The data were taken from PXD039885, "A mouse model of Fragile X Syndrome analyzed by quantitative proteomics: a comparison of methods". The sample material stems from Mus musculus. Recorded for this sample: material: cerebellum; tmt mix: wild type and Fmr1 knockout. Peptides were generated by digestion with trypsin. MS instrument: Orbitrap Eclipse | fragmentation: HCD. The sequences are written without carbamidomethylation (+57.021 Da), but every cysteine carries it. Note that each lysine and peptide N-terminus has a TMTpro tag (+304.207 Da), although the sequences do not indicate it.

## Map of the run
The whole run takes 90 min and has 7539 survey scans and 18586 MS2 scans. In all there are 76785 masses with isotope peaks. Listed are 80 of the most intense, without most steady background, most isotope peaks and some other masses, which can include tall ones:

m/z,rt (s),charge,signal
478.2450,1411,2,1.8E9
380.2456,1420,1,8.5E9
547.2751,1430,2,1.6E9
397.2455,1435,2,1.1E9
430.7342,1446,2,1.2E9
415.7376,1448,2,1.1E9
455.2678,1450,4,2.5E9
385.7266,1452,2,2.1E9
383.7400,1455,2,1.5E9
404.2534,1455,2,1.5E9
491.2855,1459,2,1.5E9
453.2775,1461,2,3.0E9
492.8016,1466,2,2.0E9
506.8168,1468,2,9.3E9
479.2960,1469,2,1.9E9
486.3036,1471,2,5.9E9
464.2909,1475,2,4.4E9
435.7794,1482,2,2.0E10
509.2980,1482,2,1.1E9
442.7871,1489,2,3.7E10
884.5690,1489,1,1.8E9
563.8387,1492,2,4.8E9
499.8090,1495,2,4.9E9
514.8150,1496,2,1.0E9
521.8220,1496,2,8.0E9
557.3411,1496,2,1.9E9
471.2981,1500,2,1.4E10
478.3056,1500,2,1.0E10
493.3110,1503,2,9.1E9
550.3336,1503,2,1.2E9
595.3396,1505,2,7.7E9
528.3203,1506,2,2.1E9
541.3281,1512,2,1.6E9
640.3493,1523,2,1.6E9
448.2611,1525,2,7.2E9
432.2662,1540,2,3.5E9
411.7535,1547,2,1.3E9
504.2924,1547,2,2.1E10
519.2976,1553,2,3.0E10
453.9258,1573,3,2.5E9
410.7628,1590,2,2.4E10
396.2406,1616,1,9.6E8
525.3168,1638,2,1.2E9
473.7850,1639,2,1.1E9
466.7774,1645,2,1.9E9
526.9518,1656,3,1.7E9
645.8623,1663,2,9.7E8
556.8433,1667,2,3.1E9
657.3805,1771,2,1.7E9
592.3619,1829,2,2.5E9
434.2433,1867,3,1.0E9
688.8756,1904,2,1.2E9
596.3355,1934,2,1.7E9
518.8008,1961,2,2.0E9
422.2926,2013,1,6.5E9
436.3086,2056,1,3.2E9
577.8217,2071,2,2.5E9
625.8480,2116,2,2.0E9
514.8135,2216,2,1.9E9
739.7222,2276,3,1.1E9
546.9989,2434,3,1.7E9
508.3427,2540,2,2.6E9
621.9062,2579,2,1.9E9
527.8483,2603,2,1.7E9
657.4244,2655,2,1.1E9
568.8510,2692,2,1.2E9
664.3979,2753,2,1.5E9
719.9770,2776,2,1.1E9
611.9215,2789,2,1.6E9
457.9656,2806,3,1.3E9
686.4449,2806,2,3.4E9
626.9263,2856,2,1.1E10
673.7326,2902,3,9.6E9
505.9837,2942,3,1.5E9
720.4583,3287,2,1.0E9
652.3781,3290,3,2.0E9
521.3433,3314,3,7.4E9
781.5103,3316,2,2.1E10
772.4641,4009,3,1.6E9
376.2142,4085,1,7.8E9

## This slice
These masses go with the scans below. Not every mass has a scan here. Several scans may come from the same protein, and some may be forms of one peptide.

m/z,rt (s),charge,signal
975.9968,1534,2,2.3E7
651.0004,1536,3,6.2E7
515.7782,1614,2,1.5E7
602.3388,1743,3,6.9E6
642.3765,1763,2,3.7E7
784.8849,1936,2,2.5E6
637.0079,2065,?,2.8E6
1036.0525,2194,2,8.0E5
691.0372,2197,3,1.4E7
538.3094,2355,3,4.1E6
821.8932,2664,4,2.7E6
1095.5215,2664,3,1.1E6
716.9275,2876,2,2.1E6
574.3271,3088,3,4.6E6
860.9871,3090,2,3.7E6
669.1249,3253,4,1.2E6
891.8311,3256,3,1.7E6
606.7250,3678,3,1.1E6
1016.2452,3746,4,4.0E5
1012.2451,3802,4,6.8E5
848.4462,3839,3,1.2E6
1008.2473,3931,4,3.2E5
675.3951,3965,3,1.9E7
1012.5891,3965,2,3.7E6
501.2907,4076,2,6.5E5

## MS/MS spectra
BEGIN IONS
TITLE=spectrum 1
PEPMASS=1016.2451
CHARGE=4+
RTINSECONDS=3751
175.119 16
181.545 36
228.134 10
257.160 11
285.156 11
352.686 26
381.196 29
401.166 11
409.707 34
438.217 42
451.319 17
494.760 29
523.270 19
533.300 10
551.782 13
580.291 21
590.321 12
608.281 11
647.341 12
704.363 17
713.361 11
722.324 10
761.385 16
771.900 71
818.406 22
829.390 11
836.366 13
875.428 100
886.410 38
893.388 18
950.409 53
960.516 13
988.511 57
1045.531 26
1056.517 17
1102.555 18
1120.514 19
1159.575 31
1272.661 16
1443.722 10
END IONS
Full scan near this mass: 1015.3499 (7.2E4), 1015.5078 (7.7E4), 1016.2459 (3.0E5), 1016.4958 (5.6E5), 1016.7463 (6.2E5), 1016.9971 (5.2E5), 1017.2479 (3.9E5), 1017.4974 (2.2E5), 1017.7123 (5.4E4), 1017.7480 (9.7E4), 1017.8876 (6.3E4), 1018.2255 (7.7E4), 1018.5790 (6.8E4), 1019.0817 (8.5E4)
First choice: GGEQAIKEGGAGGGFGSPM(ox)DIFDM(ox)FFGGGGRMQR (0.60)
Peak labels: y1 175.119 | y6^2 352.686 | y7^2 381.196 | y8^2 409.707 | y4 590.321 | y5 647.341 | y6 704.363 | y7 761.385 | y8 818.406

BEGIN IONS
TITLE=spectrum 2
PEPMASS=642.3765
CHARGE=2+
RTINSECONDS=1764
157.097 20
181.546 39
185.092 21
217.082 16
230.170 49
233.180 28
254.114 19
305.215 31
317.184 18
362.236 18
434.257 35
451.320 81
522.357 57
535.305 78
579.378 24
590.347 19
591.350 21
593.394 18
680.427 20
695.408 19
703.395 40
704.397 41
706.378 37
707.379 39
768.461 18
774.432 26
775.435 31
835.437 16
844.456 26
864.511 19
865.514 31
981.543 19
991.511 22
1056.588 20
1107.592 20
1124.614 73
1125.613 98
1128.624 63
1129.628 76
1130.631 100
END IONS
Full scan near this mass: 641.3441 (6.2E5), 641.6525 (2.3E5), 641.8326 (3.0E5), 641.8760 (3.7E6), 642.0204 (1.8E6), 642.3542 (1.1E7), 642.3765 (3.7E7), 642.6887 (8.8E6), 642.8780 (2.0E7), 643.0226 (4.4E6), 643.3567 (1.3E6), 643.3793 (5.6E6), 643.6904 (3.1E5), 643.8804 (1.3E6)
First choice: DGLDAGK (0.20); ESPSAGK (0.15); EAGEAAK (0.05)
Another sequence also explains some of the peaks.
Peak labels (first sequence): tag ion 305.215 | y1 451.320 | y3 579.378 | b3 590.347 | y6 864.511

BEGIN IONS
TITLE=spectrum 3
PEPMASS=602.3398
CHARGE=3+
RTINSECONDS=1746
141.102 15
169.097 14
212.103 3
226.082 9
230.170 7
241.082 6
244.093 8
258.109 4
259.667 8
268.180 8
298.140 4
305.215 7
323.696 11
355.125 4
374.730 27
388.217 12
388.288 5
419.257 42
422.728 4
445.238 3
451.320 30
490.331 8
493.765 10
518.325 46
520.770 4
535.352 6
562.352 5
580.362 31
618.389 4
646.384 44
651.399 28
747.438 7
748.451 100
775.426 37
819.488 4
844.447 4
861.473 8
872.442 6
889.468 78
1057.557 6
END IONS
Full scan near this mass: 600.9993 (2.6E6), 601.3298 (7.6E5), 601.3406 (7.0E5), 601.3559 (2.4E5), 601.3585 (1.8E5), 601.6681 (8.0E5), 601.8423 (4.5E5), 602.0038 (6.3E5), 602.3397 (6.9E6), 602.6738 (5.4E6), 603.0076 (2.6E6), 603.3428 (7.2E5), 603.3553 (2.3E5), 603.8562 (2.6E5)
First choice: NVQENPAPAEK (0.99)
Peak labels: internal PA-28 141.102 | internal PA 169.097 | internal NP 212.103 | internal EN-18 226.082 | internal EN 244.093 | internal QE 258.109 | internal PAE 298.140 | tag ion 305.215 | y4^2 374.730 | b1 419.257 | y1 451.320 | a2 490.331 | b2 518.325 | y2-18 562.352 | y2 580.362 | a3 618.389 | b3 646.384 | y3 651.399 | y4 748.451 | b4 775.426 | y5 819.488 | a5 861.473 | b5-17 872.442 | b5 889.468 | b7 1057.557

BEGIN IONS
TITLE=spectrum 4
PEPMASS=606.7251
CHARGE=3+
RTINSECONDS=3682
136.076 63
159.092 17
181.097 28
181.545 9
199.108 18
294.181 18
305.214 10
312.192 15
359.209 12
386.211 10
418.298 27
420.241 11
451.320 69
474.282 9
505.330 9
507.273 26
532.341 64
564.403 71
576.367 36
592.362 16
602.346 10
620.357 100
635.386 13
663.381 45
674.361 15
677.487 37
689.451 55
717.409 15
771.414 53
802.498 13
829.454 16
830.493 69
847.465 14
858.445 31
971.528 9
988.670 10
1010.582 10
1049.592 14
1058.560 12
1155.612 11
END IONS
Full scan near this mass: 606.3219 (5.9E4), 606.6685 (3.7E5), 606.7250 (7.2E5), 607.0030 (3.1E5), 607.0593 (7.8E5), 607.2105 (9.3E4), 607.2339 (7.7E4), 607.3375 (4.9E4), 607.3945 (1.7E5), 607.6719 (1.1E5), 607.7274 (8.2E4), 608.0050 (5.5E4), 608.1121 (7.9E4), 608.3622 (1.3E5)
First choice: N(deam)SIPIPTIIIK (0.99)
Peak labels: internal PT-18 181.097 | internal PT 199.108 | internal IPT-18 294.181 | tag ion 305.214 | internal IPT 312.192 | b1 420.241 | y1 451.320 | b2 507.273 | y2 564.403 | a3 592.362 | b3-18 602.346 | b3 620.357 | y3 677.487 | b4 717.409 | a5 802.498 | b5 830.493 | y6 988.670 | b7-18 1010.582

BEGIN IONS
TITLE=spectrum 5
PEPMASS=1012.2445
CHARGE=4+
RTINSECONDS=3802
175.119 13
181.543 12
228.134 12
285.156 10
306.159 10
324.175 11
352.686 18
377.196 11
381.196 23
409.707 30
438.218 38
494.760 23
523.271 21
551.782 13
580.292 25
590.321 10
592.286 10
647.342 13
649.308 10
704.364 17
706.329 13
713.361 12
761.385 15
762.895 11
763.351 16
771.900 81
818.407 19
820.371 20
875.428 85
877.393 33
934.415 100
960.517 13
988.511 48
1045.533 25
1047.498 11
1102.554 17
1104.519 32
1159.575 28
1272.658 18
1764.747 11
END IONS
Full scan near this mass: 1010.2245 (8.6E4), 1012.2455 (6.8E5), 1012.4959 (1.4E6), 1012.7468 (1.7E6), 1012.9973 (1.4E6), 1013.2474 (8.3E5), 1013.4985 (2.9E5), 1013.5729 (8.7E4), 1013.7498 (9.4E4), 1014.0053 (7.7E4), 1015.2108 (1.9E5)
First choice: GGEQAIKEGGAGGGFGSPMDIFDM(ox)FFGGGGRMQR (0.35); GGEQAIKEGGAGGGFGSPM(ox)DIFDMFFGGGGRMQR (0.25)
The peaks do not settle the modification site.
Peak labels (first sequence): y1 175.119 | y5^2 324.175 | y6^2 352.686 | y7^2 381.196 | y8^2 409.707 | y4 590.321 | y5 647.342 | y6 704.364 | y7 761.385 | y8 818.407 | y31^4 875.428

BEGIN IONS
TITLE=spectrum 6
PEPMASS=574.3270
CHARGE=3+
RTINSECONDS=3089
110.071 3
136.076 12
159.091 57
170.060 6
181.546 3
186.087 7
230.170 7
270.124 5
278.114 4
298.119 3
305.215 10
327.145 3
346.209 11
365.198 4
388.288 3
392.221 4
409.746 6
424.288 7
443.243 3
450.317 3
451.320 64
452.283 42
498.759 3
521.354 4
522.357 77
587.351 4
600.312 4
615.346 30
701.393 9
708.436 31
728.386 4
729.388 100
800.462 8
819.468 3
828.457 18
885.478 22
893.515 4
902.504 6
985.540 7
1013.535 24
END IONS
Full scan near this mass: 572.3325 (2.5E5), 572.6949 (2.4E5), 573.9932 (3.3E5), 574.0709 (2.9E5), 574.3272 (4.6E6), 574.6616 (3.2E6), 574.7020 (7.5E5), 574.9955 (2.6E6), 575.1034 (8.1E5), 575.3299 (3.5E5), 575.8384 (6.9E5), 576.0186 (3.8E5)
First choice: FYNVGQWAK (0.99)
Peak labels: imm(Y) 136.076 | imm(W) 159.091 | internal GQ 186.087 | internal YN 278.114 | tag ion 305.215 | y3-17^2 346.209 | a1 424.288 | y1 451.320 | b1 452.283 | y2 522.357 | a2 587.351 | b2 615.346 | a3 701.393 | y3 708.436 | b3 729.388 | a4 800.462 | y4-17 819.468 | b4 828.457 | b5 885.478 | y5 893.515 | a6 985.540 | b6 1013.535

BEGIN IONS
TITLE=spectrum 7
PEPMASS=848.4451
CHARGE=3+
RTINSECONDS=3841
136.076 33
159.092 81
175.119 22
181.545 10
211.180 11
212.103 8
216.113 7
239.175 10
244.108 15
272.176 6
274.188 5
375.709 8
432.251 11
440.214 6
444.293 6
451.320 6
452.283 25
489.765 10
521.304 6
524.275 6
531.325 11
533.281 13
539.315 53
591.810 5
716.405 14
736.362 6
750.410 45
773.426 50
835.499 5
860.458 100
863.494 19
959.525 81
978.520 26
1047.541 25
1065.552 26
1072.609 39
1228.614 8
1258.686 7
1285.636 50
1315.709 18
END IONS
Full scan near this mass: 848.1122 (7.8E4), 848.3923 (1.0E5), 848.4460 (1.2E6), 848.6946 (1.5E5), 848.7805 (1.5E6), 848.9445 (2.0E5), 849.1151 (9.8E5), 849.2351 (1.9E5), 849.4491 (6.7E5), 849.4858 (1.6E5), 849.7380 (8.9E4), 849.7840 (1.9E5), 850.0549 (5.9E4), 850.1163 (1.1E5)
First choice: FSPNLDSYGWLVSGGQSGLVR (0.99)
Peak labels: imm(Y) 136.076 | imm(W) 159.092 | y1 175.119 | internal PN 212.103 | internal GW-28 216.113 | internal GW 244.108 | y2 274.188 | internal PNLD 440.214 | y4 444.293 | b1 452.283 | b2-18 521.304 | y5 531.325 | b2 539.315 | y7 716.405 | b4 750.410 | y8 773.426 | a5 835.499 | y9 860.458 | b5 863.494 | y10 959.525 | b6 978.520 | b7-18 1047.541 | b7 1065.552 | y11 1072.609 | b8 1228.614 | y12 1258.686 | b9 1285.636 | y13 1315.709

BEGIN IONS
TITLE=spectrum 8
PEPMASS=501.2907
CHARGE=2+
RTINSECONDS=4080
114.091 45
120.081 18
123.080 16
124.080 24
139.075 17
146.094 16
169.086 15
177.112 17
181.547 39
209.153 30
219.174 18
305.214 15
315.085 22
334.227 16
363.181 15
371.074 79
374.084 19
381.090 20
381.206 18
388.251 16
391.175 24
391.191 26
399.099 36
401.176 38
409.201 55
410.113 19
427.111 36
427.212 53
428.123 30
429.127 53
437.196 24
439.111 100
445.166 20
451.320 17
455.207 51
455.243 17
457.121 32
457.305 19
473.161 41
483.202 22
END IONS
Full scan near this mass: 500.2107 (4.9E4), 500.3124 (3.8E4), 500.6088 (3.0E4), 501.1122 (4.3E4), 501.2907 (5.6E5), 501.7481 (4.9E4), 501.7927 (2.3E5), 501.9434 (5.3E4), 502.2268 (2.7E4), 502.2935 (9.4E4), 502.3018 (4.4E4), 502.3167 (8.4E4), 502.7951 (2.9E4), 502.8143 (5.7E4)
First choice: no reliable match

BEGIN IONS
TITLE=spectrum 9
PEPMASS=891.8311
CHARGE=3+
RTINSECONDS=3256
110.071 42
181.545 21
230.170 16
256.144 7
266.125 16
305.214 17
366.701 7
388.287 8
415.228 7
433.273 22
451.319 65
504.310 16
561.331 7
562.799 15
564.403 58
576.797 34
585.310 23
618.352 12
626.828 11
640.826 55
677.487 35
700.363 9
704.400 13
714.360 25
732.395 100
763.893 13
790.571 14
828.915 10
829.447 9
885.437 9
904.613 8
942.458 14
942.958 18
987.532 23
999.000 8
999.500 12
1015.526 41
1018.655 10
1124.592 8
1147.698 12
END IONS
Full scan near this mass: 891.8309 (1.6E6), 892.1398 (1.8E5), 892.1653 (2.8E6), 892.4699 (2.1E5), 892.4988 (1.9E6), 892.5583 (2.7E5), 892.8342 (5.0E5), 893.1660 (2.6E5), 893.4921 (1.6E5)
First choice: QAGGNPWHQFVENNLILK (0.99)
Peak labels: imm(H) 110.071 | internal HQ 266.125 | tag ion 305.214 | b1 433.273 | y1 451.319 | b2 504.310 | b3 561.331 | y2 564.403 | b8^2 576.797 | b4 618.352 | b9^2 640.826 | y3 677.487 | a5 704.400 | b10^2 714.360 | b5 732.395 | b11^2 763.893 | y4 790.571 | b6 829.447 | b13^2 885.437 | y5 904.613 | b14^2 942.458 | b14^2 iso1 942.958 | a7 987.532 | b15^2 999.000 | b15^2 iso1 999.500 | b7 1015.526 | y6 1018.655 | y7 1147.698

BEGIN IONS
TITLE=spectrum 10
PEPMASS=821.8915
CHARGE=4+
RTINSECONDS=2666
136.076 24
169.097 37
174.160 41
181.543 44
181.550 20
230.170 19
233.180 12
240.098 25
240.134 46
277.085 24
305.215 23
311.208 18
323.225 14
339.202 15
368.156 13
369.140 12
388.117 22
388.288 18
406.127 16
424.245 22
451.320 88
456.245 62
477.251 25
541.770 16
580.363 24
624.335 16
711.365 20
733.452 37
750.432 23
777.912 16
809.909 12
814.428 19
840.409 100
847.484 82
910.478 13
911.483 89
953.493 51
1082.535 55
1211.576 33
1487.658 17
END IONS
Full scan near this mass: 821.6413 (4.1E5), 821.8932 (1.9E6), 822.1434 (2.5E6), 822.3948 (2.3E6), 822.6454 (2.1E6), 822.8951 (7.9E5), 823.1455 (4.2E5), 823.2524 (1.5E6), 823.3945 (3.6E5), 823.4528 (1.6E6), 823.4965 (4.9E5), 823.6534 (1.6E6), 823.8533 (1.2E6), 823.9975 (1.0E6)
First choice: SMTSELEEM(ox)EYEQQPAAVPSM(ox)EK (0.99)
Peak labels: imm(Y) 136.076 | internal PA 169.097 | internal PAA 240.134 | internal EM(ox) 277.085 | tag ion 305.215 | internal PAAV 339.202 | internal EEM(ox)-18 388.117 | internal EEM(ox) 406.127 | y5-64^2 424.245 | y1 451.320 | y5^2 456.245 | y2 580.363 | b3 624.335 | b4 711.365 | y4-64 750.432 | y4 814.428 | b5 840.409 | y5-64 847.484 | y5 911.483 | b6 953.493 | b7 1082.535 | b8 1211.576 | b10 1487.658

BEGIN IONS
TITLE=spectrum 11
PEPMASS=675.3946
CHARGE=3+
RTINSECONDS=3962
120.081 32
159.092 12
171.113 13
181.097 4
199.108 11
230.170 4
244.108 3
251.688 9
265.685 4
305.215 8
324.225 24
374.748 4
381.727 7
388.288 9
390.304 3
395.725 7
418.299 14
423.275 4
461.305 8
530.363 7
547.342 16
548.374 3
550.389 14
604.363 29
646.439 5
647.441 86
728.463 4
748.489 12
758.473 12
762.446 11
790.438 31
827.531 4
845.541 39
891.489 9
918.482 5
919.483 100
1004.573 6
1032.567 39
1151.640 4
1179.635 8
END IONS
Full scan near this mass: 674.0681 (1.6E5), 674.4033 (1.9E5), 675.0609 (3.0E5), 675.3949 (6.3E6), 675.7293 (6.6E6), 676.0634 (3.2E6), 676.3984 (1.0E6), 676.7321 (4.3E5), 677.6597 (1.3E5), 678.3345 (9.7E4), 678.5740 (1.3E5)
First choice: LEGWELFPTPKV (0.99)
Peak labels: imm(F) 120.081 | imm(W) 159.092 | internal PT-28 171.113 | internal PT-18 181.097 | internal PT 199.108 | internal GW 244.108 | tag ion 305.215 | y3^2 324.225 | y4^2 374.748 | a1 390.304 | b1 418.299 | y5^2 423.275 | internal PK 530.363 | b2 547.342 | y2 550.389 | b3 604.363 | y3 647.441 | internal PTPK 728.463 | y4 748.489 | a4 762.446 | b4 790.438 | y5-18 827.531 | y5 845.541 | a5 891.489 | b5 919.483 | a6 1004.573 | b6 1032.567 | a7 1151.640 | b7 1179.635

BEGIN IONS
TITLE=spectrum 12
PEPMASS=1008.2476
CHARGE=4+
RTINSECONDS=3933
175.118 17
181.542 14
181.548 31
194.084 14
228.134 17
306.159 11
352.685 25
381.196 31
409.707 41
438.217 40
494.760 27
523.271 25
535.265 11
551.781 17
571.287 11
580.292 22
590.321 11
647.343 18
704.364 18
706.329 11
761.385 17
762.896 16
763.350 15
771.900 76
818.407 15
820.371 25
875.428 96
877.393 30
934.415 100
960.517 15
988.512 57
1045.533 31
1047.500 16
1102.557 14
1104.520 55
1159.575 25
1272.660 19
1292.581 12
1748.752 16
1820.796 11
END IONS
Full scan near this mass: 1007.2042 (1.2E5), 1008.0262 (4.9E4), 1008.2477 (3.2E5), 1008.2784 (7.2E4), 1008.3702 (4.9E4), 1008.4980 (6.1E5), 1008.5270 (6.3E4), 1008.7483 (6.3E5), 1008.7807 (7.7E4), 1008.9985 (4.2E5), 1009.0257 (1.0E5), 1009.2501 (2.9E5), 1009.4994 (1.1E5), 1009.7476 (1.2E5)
First choice: GGEQAIKEGGAGGGFGSPMDIFDMFFGGGGRMQR (0.60)
Peak labels: y1 175.118 | y6^2 352.685 | y7^2 381.196 | y8^2 409.707 | y4 590.321 | y5 647.343 | y6 704.364 | y7 761.385 | y8 818.407

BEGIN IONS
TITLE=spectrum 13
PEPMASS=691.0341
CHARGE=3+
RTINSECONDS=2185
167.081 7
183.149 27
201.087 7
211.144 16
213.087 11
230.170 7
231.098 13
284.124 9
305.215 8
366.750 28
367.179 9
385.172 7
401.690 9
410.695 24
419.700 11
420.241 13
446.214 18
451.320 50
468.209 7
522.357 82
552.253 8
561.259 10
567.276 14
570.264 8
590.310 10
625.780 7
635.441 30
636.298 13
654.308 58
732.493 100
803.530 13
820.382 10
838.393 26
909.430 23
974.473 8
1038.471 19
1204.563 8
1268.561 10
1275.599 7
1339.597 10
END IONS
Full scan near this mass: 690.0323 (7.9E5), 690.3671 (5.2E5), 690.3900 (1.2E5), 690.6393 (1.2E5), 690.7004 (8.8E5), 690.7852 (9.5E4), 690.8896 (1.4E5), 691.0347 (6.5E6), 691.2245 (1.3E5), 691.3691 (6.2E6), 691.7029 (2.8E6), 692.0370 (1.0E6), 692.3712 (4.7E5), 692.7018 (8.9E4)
First choice: DM(ox)SPSAETEAPLAK (0.99)
Peak labels: internal PL-28 183.149 | internal AE 201.087 | internal PL 211.144 | internal ET-18 213.087 | internal ET 231.098 | tag ion 305.215 | y4^2 366.750 | internal PSAE 385.172 | b1 420.241 | y1 451.320 | y2 522.357 | b2 567.276 | b3-64 590.310 | y3 635.441 | b3-18 636.298 | b3 654.308 | y4 732.493 | y5 803.530 | b5-18 820.382 | b5 838.393 | b6 909.430 | b7-64 974.473 | b7 1038.471 | b9-64 1204.563 | b9 1268.561 | b10-64 1275.599 | b10 1339.597

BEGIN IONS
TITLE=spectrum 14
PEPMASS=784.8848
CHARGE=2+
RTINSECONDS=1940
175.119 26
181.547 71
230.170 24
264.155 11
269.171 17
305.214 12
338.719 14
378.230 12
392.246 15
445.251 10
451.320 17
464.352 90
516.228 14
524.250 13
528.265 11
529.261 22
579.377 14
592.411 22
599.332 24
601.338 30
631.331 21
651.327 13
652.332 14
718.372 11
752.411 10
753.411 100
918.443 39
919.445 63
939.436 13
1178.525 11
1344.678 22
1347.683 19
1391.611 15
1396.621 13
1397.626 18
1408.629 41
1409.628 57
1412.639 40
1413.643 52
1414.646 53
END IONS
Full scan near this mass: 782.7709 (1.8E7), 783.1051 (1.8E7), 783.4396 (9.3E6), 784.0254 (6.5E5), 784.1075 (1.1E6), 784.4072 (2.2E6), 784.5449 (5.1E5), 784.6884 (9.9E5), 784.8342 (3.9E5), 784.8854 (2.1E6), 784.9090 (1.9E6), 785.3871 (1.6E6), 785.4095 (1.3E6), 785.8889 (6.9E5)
First choice: SSGDGTEWGVNR (0.90)
Peak labels: y1 175.119 | tag ion 305.214 | b1 392.246 | y4 445.251 | y5 631.331 | b4 651.327 | y8 918.443

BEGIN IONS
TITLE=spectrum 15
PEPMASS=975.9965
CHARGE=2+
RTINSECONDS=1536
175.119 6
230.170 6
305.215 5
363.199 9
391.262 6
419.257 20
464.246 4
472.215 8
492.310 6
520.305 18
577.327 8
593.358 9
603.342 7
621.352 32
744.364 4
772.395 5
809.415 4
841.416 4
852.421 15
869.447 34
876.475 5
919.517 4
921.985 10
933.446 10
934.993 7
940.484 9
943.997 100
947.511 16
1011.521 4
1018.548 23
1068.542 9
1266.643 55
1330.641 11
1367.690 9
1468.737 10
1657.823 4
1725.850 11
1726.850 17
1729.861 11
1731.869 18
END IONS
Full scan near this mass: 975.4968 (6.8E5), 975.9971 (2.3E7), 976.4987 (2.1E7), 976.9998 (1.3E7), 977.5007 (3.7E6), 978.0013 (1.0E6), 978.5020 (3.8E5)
First choice: NTTPTGAAPPAGM(ox)TSTR (0.99)
Peak labels: y1 175.119 | tag ion 305.215 | y3 363.199 | a1 391.262 | b1 419.257 | y4 464.246 | a2 492.310 | b2 520.305 | a3 593.358 | b3-18 603.342 | b3 621.352 | y8-64 772.395 | y9-64 869.447 | b6 876.475 | a7 919.517 | y9 933.446 | y10-64 940.484 | p-64^2 943.997 | b7 947.511 | y11-64 1011.521 | b8 1018.548 | y12-64 1068.542 | y14-64 1266.643 | y14 1330.641 | y15-64 1367.690 | y16-64 1468.737 | b15-18 1657.823

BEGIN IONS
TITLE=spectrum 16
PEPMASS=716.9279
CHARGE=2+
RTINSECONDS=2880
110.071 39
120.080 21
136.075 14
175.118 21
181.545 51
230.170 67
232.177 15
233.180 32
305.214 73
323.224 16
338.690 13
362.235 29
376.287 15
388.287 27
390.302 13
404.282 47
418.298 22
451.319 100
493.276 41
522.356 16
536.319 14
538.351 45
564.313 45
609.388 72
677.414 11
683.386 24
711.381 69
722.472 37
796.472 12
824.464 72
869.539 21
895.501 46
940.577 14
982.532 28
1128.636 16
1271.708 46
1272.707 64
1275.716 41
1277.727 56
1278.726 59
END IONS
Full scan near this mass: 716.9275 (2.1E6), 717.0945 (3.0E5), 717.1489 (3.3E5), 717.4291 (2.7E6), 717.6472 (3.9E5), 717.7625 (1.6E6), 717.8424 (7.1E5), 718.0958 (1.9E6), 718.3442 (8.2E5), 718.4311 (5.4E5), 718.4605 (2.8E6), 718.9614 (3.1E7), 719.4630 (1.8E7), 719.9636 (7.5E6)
First choice: GMAFLASK (0.99)
Peak labels: imm(F) 120.080 | tag ion 305.214 | b1 362.235 | y1 451.319 | b2 493.276 | y2 538.351 | b3 564.313 | y3 609.388 | a4 683.386 | b4 711.381 | y4 722.472 | a5 796.472 | b5 824.464 | y5 869.539 | b6 895.501 | y6 940.577 | b7 982.532

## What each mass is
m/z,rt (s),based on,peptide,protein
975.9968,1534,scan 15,NTTPTGAAPPAGM(ox)TSTR,Map4
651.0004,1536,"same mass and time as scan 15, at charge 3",NTTPTGAAPPAGM(ox)TSTR,Map4
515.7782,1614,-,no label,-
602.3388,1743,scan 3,NVQENPAPAEK,Elac2
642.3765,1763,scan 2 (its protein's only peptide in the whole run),DGLDAGK (only a guess),"Yae1d1, if the peptide is right (rests on one peptide)"
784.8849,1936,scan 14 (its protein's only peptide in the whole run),SSGDGTEWGVNR,Strn3 (rests on one peptide)
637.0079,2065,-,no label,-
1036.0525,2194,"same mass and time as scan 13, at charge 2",DM(ox)SPSAETEAPLAK,Map4
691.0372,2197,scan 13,DM(ox)SPSAETEAPLAK,Map4
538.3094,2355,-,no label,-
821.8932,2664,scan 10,SMTSELEEM(ox)EYEQQPAAVPSM(ox)EK,a variant or close relative of Shank1
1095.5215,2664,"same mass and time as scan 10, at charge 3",SMTSELEEM(ox)EYEQQPAAVPSM(ox)EK,a variant or close relative of Shank1
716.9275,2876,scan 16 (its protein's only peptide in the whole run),GMAFLASK,Kit (or a close relative) (rests on one peptide)
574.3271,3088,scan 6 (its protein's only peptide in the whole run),FYNVGQWAK,Frrs1l (rests on one peptide)
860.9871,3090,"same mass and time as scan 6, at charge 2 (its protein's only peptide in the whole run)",FYNVGQWAK,Frrs1l (rests on one peptide)
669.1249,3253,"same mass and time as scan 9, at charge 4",QAGGNPWHQFVENNLILK,Pdpk1
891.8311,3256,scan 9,QAGGNPWHQFVENNLILK,Pdpk1
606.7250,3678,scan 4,N(deam)SIPIPTIIIK,Shank1
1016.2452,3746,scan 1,GGEQAIKEGGAGGGFGSPM(ox)DIFDM(ox)FFGGGGRMQR (uncertain),"Dnaja1, if the peptide is right"
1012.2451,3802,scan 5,GGEQAIKEGGAGGGFGSPMDIFDM(ox)FFGGGGRMQR (only a guess),"Dnaja1, if the peptide is right"
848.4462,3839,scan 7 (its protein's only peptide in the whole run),FSPNLDSYGWLVSGGQSGLVR,Gtf3c2 (rests on one peptide)
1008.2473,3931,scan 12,GGEQAIKEGGAGGGFGSPMDIFDMFFGGGGRMQR (uncertain),"Dnaja1, if the peptide is right"
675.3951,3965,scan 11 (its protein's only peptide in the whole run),LEGWELFPTPKV,Ndufa11 (rests on one peptide)
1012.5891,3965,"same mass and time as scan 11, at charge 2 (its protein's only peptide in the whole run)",LEGWELFPTPKV,Ndufa11 (rests on one peptide)
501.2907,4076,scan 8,no label,-

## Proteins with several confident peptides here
- Scans 4 and 10: 2 peptides of SH3 and multiple ankyrin repeat domains protein 1 (Shank1, D3YZU1) or of its close relatives.
- Scans 13 and 15: 2 peptides of Microtubule-associated protein 4 (Map4, P27546). These scans cover residues 515-528 and 845-861 of its 1125 residues.